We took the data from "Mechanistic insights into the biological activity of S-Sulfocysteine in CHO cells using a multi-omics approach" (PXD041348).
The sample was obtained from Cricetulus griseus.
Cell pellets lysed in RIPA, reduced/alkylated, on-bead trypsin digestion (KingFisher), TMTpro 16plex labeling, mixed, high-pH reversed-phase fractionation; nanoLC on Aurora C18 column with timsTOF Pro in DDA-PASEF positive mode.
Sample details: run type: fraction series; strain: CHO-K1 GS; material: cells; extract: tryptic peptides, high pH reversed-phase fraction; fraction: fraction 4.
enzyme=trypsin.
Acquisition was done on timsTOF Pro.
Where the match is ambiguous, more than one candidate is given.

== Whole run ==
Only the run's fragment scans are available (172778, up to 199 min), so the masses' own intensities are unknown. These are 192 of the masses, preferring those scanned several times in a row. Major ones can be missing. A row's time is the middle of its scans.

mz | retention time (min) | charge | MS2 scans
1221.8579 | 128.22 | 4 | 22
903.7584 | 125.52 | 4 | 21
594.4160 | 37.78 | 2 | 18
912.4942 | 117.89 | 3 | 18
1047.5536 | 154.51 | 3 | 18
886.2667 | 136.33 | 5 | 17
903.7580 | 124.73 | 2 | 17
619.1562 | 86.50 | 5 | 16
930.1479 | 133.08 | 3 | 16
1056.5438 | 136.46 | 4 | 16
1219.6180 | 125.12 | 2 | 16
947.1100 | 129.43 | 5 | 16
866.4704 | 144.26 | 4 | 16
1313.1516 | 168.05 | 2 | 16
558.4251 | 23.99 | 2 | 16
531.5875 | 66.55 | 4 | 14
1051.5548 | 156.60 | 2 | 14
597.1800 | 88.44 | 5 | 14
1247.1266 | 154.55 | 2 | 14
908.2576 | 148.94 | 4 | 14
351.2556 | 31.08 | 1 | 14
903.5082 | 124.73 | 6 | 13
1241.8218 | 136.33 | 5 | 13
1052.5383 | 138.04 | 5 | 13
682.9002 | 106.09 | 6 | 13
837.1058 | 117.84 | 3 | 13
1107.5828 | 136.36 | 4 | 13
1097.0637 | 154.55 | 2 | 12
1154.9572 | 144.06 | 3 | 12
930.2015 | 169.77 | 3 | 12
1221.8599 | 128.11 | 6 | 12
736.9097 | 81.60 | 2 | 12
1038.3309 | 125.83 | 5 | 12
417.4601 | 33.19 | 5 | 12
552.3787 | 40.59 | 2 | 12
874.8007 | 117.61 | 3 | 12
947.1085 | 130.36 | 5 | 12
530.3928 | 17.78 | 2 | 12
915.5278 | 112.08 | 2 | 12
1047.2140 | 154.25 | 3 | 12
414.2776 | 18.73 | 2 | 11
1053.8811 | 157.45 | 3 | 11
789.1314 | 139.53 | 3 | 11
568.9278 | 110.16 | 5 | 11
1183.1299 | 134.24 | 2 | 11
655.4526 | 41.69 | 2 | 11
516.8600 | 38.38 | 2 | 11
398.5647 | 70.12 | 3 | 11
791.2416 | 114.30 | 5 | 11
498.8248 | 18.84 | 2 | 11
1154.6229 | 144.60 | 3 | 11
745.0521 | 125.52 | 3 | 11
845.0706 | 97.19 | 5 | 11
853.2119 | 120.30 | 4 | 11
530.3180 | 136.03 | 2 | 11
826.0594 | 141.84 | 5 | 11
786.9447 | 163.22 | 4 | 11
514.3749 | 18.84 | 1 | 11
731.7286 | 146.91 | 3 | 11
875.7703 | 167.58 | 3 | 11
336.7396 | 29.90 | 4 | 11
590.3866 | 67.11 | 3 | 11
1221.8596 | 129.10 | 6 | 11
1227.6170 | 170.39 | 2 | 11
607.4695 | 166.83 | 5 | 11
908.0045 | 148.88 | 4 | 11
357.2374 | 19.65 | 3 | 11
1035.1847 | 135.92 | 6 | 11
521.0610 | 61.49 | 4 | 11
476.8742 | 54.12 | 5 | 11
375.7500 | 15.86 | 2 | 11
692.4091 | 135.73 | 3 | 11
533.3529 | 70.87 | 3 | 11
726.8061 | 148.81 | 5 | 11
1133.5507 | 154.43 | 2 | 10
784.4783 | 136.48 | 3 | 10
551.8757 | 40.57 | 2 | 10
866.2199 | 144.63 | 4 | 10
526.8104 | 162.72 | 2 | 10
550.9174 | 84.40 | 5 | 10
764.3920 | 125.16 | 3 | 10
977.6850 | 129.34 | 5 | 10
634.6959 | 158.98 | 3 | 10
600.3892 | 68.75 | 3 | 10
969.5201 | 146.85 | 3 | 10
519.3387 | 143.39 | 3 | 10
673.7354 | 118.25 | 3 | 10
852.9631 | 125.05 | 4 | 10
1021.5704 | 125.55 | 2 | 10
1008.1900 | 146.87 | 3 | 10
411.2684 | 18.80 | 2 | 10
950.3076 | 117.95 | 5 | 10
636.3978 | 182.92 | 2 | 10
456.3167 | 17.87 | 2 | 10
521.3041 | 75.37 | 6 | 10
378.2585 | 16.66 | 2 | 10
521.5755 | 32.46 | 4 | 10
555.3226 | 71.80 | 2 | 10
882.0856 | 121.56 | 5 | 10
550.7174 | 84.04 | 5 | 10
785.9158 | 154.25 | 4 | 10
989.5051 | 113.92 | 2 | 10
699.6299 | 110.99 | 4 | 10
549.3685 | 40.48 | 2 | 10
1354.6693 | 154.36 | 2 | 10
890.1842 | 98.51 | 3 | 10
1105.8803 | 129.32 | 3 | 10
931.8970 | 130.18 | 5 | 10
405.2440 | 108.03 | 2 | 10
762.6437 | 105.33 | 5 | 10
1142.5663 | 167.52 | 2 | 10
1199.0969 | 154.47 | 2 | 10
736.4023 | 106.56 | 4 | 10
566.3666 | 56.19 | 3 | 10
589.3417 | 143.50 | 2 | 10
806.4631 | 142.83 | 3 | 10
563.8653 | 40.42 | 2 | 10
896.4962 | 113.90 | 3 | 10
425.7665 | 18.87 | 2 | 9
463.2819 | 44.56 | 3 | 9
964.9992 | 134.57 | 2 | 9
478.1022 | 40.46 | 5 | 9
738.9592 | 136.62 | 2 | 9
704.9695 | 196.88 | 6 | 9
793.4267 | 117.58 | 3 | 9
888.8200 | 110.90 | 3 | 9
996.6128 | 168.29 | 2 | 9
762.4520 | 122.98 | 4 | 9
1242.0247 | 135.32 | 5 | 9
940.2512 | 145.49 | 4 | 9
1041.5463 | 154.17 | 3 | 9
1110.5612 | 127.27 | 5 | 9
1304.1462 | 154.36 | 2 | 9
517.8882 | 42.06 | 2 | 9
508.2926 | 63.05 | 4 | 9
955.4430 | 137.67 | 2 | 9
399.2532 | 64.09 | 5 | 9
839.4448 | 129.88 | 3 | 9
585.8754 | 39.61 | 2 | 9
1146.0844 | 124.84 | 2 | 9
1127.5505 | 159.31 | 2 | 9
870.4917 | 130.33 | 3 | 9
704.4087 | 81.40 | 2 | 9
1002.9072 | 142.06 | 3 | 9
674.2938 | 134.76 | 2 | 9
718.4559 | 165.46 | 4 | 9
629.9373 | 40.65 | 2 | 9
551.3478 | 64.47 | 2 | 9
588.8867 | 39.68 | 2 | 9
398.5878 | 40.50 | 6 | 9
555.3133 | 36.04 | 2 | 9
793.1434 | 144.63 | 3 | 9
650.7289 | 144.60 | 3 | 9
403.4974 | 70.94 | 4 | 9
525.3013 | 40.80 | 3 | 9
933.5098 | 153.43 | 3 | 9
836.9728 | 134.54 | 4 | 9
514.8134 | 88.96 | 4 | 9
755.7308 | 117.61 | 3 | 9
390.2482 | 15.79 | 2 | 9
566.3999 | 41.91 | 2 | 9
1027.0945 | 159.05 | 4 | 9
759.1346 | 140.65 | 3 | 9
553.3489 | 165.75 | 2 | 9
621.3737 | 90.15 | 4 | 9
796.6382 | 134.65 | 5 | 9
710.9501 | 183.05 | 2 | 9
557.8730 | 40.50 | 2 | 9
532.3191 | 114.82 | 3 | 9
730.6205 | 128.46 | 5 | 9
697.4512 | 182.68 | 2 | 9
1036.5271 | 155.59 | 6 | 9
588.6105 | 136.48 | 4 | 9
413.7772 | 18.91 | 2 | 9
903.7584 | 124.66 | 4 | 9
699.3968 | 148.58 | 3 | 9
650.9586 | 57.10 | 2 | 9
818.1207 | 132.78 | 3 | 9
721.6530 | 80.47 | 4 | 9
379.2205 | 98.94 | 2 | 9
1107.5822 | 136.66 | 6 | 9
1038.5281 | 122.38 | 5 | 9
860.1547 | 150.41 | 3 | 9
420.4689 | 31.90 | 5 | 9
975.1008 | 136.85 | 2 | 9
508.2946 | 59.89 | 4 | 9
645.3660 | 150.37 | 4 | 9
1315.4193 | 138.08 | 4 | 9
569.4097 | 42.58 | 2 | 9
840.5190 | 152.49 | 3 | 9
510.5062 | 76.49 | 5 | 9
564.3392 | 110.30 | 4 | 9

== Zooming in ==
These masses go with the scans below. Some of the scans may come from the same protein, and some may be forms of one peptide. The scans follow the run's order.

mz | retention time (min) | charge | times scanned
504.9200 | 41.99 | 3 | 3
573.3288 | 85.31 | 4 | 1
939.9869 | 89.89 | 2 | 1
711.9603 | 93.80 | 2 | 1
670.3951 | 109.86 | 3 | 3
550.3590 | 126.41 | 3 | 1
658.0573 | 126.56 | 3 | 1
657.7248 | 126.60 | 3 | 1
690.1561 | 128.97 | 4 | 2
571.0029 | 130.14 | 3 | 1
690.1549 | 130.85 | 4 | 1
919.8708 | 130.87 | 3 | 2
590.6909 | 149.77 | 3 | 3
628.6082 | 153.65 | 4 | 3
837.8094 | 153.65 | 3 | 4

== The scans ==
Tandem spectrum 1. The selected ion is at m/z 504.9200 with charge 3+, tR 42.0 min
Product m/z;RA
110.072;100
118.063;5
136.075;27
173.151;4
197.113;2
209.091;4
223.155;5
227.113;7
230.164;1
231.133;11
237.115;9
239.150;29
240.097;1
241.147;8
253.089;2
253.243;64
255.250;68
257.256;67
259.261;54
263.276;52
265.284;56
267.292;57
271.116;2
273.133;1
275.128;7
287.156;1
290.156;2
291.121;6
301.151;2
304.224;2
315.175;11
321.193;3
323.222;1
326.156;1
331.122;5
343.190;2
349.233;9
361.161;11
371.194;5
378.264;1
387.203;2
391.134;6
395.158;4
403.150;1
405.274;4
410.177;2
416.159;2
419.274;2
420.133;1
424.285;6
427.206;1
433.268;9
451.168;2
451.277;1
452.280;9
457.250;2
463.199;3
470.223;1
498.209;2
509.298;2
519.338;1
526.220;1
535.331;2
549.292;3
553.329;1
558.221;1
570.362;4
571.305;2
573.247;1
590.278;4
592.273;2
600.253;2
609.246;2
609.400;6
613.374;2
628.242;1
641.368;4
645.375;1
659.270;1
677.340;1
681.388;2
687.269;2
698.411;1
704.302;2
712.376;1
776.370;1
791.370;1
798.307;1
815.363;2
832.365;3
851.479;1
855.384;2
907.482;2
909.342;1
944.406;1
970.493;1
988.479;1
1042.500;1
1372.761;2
ID: [TMTpro]-FTQQNYHDR - very likely, 95%
Source protein: Nucleolar GTP-binding protein 1 (Gtpbp4, G3GR93)
Annotated peaks: immonium H (110.072) | immonium Y (136.075) | b1 (452.280) | a1 (424.285) | y4 (590.278) | y6 (832.365) | y3-NH3 (410.177) | b3 (681.388) | y5 (704.302) | b2 (553.329) | y4-NH3 (573.247) | y3 (427.206)

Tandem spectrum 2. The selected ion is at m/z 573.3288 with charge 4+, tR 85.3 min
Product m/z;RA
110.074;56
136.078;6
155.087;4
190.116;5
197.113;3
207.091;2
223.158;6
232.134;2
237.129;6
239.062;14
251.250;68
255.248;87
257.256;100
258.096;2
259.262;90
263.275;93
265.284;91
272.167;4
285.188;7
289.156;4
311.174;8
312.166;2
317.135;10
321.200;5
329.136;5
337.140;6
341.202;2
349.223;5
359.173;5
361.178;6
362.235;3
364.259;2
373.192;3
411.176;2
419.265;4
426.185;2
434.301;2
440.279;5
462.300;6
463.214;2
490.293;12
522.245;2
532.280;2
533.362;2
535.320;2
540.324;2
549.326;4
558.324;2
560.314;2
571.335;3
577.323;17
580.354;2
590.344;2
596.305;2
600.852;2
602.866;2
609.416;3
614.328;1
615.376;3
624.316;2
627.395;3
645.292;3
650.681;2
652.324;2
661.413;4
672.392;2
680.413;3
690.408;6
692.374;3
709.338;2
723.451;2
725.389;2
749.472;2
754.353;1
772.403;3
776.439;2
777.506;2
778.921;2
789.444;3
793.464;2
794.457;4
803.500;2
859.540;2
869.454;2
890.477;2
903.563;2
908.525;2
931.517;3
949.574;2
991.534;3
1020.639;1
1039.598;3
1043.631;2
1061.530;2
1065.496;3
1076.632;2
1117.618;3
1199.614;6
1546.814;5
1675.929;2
ID: [TMTpro]-GGASIIQC[Carbamidomethyl]HILNDK[TMTpro]R - very likely, 90%
Source protein: WD repeat-containing protein 48 (Wdr48, A0A8C2QJJ4)
Annotated peaks: b4 (577.323) | b3 (490.293) | b5 (690.408) | a3 (462.300) | a4 (549.326) | b1 (362.235) | b5-H2O (672.392) | y5 (949.574) | b6 (803.500)

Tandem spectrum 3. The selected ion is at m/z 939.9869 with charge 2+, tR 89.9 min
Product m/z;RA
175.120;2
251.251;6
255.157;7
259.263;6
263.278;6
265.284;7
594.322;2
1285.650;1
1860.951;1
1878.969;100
ID: [TMTpro]-SAMPFTASPAPSSAPR - toss-up, 60%
Source protein: PDZ and LIM domain 1 (elfin) (Pdlim1, G3HXY1), if the peptide is right
Annotated peaks: prec (1878.969) | b3 (594.322) | y1 (175.120) | y13 (1285.650)

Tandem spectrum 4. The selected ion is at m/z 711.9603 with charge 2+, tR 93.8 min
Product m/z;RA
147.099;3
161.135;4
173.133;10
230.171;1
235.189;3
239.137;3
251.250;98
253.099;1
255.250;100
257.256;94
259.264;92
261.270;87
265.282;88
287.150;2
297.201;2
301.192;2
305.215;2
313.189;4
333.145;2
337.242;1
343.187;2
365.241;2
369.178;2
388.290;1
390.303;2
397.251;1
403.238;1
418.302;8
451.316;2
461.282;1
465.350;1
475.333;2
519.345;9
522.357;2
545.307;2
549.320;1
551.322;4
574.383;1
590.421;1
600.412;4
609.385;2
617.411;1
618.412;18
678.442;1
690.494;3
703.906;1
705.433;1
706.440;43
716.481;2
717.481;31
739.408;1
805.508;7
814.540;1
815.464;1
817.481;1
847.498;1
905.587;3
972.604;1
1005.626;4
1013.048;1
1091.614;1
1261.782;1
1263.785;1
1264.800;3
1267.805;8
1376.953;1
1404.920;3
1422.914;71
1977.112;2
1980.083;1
ID: [TMTpro]-ITVVPSAK[TMTpro] - near certain, 99%
Source protein: Nucleolar GTP-binding protein 1 (Gtpbp4, G3GR93)
Annotated peaks: prec (1422.914) | y4 (706.440) | b4 (717.481) | b3 (618.412) | b2 (519.345) | b1 (418.302) | y5 (805.508) | y7 (1005.626) | tag ion (305.215) | y2 (522.357) | y1 (451.316) | y3 (609.385) | a1 (390.303) | b7 (972.604) | a3 (590.421) | b5 (814.540)

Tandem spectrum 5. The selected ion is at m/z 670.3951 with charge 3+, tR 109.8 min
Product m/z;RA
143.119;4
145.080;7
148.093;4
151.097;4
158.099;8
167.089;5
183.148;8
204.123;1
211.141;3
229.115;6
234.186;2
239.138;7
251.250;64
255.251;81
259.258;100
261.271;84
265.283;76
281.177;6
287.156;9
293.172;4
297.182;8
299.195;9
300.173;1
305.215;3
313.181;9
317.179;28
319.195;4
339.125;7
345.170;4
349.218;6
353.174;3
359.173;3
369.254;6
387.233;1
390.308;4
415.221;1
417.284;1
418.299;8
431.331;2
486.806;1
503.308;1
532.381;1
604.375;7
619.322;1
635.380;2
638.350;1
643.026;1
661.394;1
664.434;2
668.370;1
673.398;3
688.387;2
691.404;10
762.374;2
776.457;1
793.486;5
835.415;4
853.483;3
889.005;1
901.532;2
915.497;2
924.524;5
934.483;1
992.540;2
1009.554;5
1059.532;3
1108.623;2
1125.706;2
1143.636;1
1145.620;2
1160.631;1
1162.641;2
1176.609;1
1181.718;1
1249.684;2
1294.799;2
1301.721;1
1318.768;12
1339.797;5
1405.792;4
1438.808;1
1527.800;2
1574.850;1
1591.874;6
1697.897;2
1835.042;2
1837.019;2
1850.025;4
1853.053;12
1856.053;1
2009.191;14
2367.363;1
ID: [TMTpro]-IWSPLVSEEGK[TMTpro]R - very likely, 90%
Source protein: PDZ and LIM domain 1 (elfin) (Pdlim1, G3HXY1)
Annotated peaks: y9 (1318.768) | b3 (691.404) | b1 (418.299) | b2 (604.375) | y11 (1591.874) | y6 (1009.554) | y4 (793.486) | a1 (390.308) | y10 (1405.792) | tag ion (305.215) | b3-H2O (673.398) | y3 (664.434) | b5 (901.532) | y6-NH3 (992.540) | y7 (1108.623) | b11 (1835.042) | y4-NH3 (776.457) | y9-NH3 (1301.721) | y11-NH3 (1574.850)

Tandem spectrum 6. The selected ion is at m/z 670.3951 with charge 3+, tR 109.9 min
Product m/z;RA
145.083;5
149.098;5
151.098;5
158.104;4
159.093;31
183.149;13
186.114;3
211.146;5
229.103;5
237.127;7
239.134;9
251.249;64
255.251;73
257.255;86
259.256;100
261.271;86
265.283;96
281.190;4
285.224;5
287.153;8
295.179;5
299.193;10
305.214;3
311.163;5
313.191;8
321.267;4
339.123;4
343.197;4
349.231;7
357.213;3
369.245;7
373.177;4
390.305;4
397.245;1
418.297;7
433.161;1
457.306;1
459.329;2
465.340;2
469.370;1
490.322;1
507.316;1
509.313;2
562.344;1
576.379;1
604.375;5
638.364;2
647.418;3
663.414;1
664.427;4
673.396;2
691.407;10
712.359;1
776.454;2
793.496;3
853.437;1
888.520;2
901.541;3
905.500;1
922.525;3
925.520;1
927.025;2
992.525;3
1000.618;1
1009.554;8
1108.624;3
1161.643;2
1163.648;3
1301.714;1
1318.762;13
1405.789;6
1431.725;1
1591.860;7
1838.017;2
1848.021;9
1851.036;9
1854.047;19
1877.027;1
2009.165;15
The same precursor as scan 5 and at about the same time. Recurring here: that scan's b2, b3, b5, y6, y7, y9, y10 and y11.
ID: [TMTpro]-IWSPLVSEEGK[TMTpro]R - very likely, 90%
Source protein: PDZ and LIM domain 1 (elfin) (Pdlim1, G3HXY1)
Annotated peaks: immonium W (159.093) | prec (2009.165) | y9 (1318.762) | b3 (691.407) | y6 (1009.554) | y11 (1591.860) | b1 (418.297) | y10 (1405.789) | b2 (604.375) | a1 (390.305) | y3-NH3 (647.418) | b5 (901.541) | tag ion (305.214) | y6-NH3 (992.525) | y7 (1108.624) | y5 (922.525) | b3-H2O (673.396) | y4-NH3 (776.454) | a3 (663.414) | a2 (576.379) | b6 (1000.618) | y4^2 (397.245) | y5-NH3 (905.500)

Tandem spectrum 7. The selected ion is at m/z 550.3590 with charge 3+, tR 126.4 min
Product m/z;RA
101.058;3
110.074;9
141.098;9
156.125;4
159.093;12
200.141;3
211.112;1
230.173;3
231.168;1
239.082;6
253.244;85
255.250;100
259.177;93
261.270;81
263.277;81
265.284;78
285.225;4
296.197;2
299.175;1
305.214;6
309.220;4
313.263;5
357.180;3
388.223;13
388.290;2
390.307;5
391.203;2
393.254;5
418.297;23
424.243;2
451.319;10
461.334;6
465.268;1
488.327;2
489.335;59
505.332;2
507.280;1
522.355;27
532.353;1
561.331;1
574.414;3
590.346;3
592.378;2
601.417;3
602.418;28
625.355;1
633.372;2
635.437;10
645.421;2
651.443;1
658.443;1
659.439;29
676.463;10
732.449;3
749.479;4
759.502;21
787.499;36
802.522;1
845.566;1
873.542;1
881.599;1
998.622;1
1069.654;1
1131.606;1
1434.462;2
ID: [TMTpro]-LALGQINIAK[TMTpro] - near certain, 99%
Source protein: Nucleolar GTP-binding protein 1 (Gtpbp4, G3GR93)
Annotated peaks: b2 (489.335) | b5 (787.499) | b4 (659.439) | b3 (602.418) | y2 (522.355) | b1 (418.297) | a5 (759.502) | y3 (635.437) | y1 (451.319) | tag ion (305.214) | y4 (749.479) | y4-NH3 (732.449) | y2-NH3 (505.332)

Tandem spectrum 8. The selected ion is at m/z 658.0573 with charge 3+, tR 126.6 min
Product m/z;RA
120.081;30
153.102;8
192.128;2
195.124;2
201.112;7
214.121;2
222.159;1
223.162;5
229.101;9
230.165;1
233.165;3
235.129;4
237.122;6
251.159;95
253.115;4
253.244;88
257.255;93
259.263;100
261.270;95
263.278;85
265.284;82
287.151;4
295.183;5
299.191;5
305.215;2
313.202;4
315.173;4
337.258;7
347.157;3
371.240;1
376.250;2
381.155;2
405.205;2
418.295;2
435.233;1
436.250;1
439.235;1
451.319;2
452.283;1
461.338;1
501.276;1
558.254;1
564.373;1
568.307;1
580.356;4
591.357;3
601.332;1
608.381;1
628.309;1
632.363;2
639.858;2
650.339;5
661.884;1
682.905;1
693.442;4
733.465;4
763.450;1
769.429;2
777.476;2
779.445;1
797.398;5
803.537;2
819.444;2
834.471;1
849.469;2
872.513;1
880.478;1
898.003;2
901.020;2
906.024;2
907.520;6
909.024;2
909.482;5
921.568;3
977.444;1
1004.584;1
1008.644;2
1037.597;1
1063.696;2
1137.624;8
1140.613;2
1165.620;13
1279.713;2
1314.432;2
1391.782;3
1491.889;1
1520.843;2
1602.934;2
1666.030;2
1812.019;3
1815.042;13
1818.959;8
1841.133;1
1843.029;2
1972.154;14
ID: [TMTpro]-FRPMISEIIEK[TMTpro] isolated at M+1 - toss-up, 50%
Source protein: Transmembrane protein 126A (H671_3g9106, A0A061IB23), if the peptide is right
Annotated peaks: immonium F (120.081) | b7 (1165.620) | y3 (693.442) | y2 (580.356) | b9 (1391.782) | b2-NH3 (591.357) | tag ion (305.215) | b8^2 (639.858) | y1 (451.319) | b4-NH3 (819.444) | b10 (1520.843) | b2 (608.381) | y6-H2O (1004.584) | b1 (452.283)

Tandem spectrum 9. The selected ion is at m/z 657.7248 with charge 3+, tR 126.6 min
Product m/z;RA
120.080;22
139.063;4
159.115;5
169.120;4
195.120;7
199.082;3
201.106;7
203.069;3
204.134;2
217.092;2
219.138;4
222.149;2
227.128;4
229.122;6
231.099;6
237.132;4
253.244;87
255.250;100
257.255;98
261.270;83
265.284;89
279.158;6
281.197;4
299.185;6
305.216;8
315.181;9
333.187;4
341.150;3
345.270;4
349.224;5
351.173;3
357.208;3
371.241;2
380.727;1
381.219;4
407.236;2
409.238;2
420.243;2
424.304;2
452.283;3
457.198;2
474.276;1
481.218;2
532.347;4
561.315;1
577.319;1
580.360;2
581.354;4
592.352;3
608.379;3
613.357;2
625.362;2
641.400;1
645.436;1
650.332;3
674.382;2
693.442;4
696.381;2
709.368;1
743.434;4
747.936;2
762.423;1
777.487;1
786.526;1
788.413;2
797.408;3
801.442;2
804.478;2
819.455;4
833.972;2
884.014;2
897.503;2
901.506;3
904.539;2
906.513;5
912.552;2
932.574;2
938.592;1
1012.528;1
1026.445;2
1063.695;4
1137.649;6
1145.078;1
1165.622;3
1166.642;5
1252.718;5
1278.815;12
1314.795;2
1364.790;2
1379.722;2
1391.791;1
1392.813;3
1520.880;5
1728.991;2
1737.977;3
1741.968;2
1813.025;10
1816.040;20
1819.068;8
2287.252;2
ID: no peptide assigned

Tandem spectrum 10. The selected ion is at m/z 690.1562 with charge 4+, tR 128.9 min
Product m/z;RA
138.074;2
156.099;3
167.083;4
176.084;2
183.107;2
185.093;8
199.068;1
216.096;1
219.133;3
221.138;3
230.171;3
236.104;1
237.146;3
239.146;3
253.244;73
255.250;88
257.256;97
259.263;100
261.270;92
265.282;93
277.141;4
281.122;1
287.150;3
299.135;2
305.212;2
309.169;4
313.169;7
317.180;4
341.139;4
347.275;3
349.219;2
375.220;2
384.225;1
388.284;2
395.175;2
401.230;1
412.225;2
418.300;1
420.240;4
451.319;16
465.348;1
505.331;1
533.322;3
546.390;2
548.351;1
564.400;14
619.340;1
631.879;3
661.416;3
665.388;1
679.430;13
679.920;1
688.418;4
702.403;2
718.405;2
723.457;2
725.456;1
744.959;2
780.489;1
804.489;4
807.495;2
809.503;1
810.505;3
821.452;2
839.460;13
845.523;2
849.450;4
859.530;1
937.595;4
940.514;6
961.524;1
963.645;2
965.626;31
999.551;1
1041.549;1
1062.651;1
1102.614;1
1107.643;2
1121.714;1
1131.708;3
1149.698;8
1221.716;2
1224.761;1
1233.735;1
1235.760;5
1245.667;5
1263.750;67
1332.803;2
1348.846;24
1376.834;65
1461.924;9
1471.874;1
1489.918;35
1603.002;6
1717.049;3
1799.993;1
ID: [TMTpro]-DLK[TMTpro]PSNLLLNTTC[Carbamidomethyl]DLK[TMTpro] - likely, 80% or [TMTpro]-DLK[TMTpro]PSNLLINTTC[Carbamidomethyl]DLK[TMTpro] - long shot, 15%
The sequence fits with Ile and with Leu.
Source protein: Mitogen-activated protein kinase (Mapk1, A0A8C2QMB3)
Annotated peaks (best match): b6 (1263.750) | b7 (1376.834) | b8 (1489.918) | b3 (965.626) | a7 (1348.846) | y1 (451.319) | y2 (564.400) | y4 (839.460) | y3 (679.430) | a8 (1461.924) | b5 (1149.698) | b9 (1603.002) | y5 (940.514) | a6 (1235.760) | b1 (420.240) | b10 (1717.049) | b5-H2O (1131.708) | y3-H2O (661.416) | b2 (533.322) | y4-H2O (821.452) | tag ion (305.212) | int PSN (299.135) | y2-H2O (546.390) | a2 (505.331) | a5 (1121.714) | y6 (1041.549) | b7-H2O^2 (679.920) | int PSN-H2O (281.122)

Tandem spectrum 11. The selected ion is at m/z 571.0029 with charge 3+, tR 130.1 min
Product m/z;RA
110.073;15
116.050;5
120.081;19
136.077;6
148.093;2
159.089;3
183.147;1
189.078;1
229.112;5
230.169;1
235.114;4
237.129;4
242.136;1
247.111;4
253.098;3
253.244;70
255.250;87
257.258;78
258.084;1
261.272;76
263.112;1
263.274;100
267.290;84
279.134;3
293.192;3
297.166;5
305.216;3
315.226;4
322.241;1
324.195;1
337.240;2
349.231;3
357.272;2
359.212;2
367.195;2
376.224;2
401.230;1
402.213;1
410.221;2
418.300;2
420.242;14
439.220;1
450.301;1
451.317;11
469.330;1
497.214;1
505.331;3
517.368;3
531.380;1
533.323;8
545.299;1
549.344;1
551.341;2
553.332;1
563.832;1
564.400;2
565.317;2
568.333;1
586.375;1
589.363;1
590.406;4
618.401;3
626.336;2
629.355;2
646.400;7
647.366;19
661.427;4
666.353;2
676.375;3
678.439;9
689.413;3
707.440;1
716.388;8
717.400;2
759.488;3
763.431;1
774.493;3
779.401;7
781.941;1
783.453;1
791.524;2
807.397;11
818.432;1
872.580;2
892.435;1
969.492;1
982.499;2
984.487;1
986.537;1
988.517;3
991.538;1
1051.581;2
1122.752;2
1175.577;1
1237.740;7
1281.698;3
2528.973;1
ID: [TMTpro]-DLNC[Carbamidomethyl]IINLK[TMTpro] - very likely, 90%
Source protein: Mitogen-activated protein kinase (Mapk1, A0A8C2QMB3)
Annotated peaks: b3 (647.366) | b1 (420.242) | b4 (807.397) | y1 (451.317) | y3 (678.439) | b2 (533.323) | a4 (779.401) | y3-NH3 (661.427) | y4-NH3 (774.493) | a2 (505.331) | y4 (791.524) | y2 (564.400) | b3-H2O (629.355)

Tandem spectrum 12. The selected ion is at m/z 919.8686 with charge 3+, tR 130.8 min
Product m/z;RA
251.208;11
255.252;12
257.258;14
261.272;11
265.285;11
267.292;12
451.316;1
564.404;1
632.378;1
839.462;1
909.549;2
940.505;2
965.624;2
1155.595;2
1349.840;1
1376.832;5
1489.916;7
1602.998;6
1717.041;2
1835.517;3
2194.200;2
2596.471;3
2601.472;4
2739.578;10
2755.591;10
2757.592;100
ID: [TMTpro]-DLK[TMTpro]PSNLLLNTTC[Carbamidomethyl]DLK[TMTpro] - likely, 75% or [TMTpro]-DLK[TMTpro]PSNLLINTTC[Carbamidomethyl]DLK[TMTpro] - long shot, 15%
The sequence fits with Ile and with Leu.
Source protein: Mitogen-activated protein kinase (Mapk1, A0A8C2QMB3)
Annotated peaks (best match): prec (2757.592) | b8 (1489.916) | b9 (1602.998) | b7 (1376.832) | b10 (1717.041) | y7 (1155.595) | b11^2 (909.549) | b14 (2194.200) | y5 (940.505) | b3 (965.624) | y1 (451.316) | b6^2 (632.378) | y4 (839.462) | y2 (564.404)

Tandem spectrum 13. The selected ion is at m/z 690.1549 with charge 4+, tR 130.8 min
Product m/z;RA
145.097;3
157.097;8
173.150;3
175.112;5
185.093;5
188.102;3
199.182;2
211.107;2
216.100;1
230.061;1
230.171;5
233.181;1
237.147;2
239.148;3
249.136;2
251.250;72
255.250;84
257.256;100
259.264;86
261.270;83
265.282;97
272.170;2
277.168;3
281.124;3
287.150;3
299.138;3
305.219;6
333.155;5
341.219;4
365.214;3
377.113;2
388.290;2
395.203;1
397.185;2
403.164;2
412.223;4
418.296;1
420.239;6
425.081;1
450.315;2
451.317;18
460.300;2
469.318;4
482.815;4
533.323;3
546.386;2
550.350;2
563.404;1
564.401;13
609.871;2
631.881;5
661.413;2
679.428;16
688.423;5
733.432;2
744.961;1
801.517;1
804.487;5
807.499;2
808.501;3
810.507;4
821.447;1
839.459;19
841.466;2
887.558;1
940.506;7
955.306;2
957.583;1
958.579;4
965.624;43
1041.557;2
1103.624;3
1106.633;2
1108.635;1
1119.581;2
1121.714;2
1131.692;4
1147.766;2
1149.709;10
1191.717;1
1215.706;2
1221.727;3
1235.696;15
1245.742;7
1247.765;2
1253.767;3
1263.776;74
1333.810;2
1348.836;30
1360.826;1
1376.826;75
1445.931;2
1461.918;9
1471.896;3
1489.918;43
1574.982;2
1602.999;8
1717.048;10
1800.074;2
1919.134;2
ID: [TMTpro]-DLK[TMTpro]PSNLLLNTTC[Carbamidomethyl]DLK[TMTpro] - likely, 80% or [TMTpro]-DLK[TMTpro]PSNLLINTTC[Carbamidomethyl]DLK[TMTpro] - long shot, 15%
The sequence fits with Ile and with Leu.
Source protein: Mitogen-activated protein kinase (Mapk1, A0A8C2QMB3)
Annotated peaks (best match): b7 (1376.826) | b8 (1489.918) | b3 (965.624) | a7 (1348.836) | y4 (839.459) | y1 (451.317) | y3 (679.428) | y2 (564.401) | b5 (1149.709) | b10 (1717.048) | a8 (1461.918) | b9 (1602.999) | b6-H2O (1245.742) | y5 (940.506) | b1 (420.239) | b5-H2O (1131.692) | int NLL (341.219) | b2 (533.323) | b8-H2O (1471.896) | b12 (1919.134) | y6 (1041.557) | a5 (1121.714) | int TC[Carbamidomethyl]D (377.113) | b11-H2O (1800.074) | y3-H2O (661.413) | y4-H2O (821.447)

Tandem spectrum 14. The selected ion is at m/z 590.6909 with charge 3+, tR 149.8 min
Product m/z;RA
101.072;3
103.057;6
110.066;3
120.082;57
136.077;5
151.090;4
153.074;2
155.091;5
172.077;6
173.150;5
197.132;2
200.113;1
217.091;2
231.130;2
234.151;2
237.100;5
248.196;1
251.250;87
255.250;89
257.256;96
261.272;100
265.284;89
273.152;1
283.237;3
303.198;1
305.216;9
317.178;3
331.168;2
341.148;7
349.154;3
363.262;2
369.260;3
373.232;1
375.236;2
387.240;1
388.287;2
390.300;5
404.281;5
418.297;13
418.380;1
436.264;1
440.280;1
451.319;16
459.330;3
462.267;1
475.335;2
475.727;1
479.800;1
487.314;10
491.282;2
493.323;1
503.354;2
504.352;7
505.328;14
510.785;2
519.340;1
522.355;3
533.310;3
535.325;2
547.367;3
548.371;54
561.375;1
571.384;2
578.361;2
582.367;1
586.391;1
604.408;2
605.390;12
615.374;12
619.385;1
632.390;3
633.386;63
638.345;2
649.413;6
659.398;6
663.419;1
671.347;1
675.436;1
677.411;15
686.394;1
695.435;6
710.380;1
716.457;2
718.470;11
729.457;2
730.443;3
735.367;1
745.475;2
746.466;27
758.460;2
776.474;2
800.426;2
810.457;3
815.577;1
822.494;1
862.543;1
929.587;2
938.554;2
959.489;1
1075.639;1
ID: [TMTpro]-LSQILTDFPK[TMTpro] - near certain, 99%
Source protein: Nucleolar GTP-binding protein 1 (Gtpbp4, G3GR93)
Annotated peaks: b3 (633.386) | immonium F (120.082) | y2 (548.371) | b4 (746.466) | y1 (451.319) | b2 (505.328) | b1 (418.297) | a3 (605.390) | b3-H2O (615.374) | a4 (718.470) | b2-H2O (487.314) | y3 (695.435) | a1 (390.300) | y4 (810.457) | immonium Q (101.072) | b7 (1075.639)

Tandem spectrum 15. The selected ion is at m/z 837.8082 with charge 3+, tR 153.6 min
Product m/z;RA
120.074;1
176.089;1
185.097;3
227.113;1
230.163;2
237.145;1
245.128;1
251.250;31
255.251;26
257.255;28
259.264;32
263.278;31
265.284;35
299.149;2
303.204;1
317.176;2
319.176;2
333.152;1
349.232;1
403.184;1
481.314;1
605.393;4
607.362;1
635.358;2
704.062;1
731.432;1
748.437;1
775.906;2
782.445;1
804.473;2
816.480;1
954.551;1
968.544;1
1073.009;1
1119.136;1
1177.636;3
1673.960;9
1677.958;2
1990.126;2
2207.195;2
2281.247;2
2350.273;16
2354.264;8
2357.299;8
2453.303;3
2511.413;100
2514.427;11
ID: [TMTpro]-GC[Carbamidomethyl]ILAEMLSNRPIFPGK[TMTpro] - long shot, 35%
Source protein: Mitogen-activated protein kinase (Mapk1, A0A8C2QMB3), if the peptide is right
Annotated peaks: prec (2511.413) | y3 (605.393) | y15 (1990.126) | b3 (635.358) | a3 (607.362) | b4 (748.437) | y11^2 (782.445) | y3^2 (303.204)

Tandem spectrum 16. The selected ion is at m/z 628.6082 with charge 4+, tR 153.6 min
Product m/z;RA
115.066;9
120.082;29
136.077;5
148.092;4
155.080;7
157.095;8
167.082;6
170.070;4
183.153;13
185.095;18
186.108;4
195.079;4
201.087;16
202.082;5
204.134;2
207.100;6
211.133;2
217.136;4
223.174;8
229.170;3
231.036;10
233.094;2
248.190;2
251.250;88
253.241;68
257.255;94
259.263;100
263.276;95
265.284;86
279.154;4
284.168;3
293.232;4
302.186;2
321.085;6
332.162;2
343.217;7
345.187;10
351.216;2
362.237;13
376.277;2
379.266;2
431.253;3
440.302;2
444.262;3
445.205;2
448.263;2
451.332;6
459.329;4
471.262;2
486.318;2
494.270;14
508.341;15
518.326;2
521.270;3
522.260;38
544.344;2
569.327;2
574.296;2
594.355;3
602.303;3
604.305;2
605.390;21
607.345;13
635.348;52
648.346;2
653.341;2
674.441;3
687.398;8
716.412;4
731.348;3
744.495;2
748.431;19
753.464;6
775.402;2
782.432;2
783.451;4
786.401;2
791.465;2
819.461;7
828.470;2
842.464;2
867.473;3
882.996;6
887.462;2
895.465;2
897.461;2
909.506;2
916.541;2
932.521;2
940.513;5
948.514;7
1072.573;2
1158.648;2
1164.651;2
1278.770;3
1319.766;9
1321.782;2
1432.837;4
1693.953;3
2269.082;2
ID: [TMTpro]-GC[Carbamidomethyl]ILAEMLSNRPIFPGK[TMTpro] - near certain, 99%
Source protein: Mitogen-activated protein kinase (Mapk1, A0A8C2QMB3)
Annotated peaks: b3 (635.348) | b2 (522.260) | immonium F (120.082) | y3 (605.390) | b4 (748.431) | y2 (508.341) | a2 (494.270) | a3 (607.345) | b1 (362.237) | y9 (1319.766) | b5 (819.461) | b6 (948.514) | y10 (1432.837) | int LAEM (445.205) | b11^2 (775.402) | int MLS (332.162) | int LSNR (471.262)

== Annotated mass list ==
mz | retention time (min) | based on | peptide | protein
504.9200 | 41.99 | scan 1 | [TMTpro]-FTQQNYHDR | Gtpbp4
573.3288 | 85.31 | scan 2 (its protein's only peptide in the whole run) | [TMTpro]-GGASIIQC[Carbamidomethyl]HILNDK[TMTpro]R | Wdr48 (rests on one peptide)
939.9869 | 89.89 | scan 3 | [TMTpro]-SAMPFTASPAPSSAPR (uncertain) | Pdlim1, if the peptide is right
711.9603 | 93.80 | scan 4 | [TMTpro]-ITVVPSAK[TMTpro] | Gtpbp4
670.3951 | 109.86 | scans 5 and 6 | [TMTpro]-IWSPLVSEEGK[TMTpro]R | Pdlim1
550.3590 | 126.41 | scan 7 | [TMTpro]-LALGQINIAK[TMTpro] | Gtpbp4
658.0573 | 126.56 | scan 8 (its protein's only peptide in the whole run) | [TMTpro]-FRPMISEIIEK[TMTpro] isolated at M+1 (uncertain) | Transmembrane protein 126A (A0A061IB23), if the peptide is right (rests on one peptide)
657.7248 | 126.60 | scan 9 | unassigned | -
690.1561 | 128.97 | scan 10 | [TMTpro]-DLK[TMTpro]PSNLLLNTTC[Carbamidomethyl]DLK[TMTpro] (I or L uncertain) | Mapk1
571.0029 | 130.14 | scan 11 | [TMTpro]-DLNC[Carbamidomethyl]IINLK[TMTpro] | Mapk1
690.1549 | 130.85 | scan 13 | [TMTpro]-DLK[TMTpro]PSNLLLNTTC[Carbamidomethyl]DLK[TMTpro] (I or L uncertain) | Mapk1
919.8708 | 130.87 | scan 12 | [TMTpro]-DLK[TMTpro]PSNLLLNTTC[Carbamidomethyl]DLK[TMTpro] (I or L uncertain) | Mapk1
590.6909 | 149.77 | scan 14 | [TMTpro]-LSQILTDFPK[TMTpro] | Gtpbp4
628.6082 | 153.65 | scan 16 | [TMTpro]-GC[Carbamidomethyl]ILAEMLSNRPIFPGK[TMTpro] | Mapk1
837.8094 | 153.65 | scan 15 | [TMTpro]-GC[Carbamidomethyl]ILAEMLSNRPIFPGK[TMTpro] (only a guess) | Mapk1, if the peptide is right

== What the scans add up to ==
- Scans 1, 4, 7 and 14: 4 peptides of Nucleolar GTP-binding protein 1 (Gtpbp4, G3GR93). These scans cover residues 9-16, 53-71 and 94-103 of its 634 residues.
- Scans 10, 11, 12, 13 and 16: 3 peptides of Mitogen-activated protein kinase (Mapk1, A0A8C2QMB3). These scans cover residues 147-162, 213-229 and 249-257 of its 358 residues. Scan 15 may belong here too.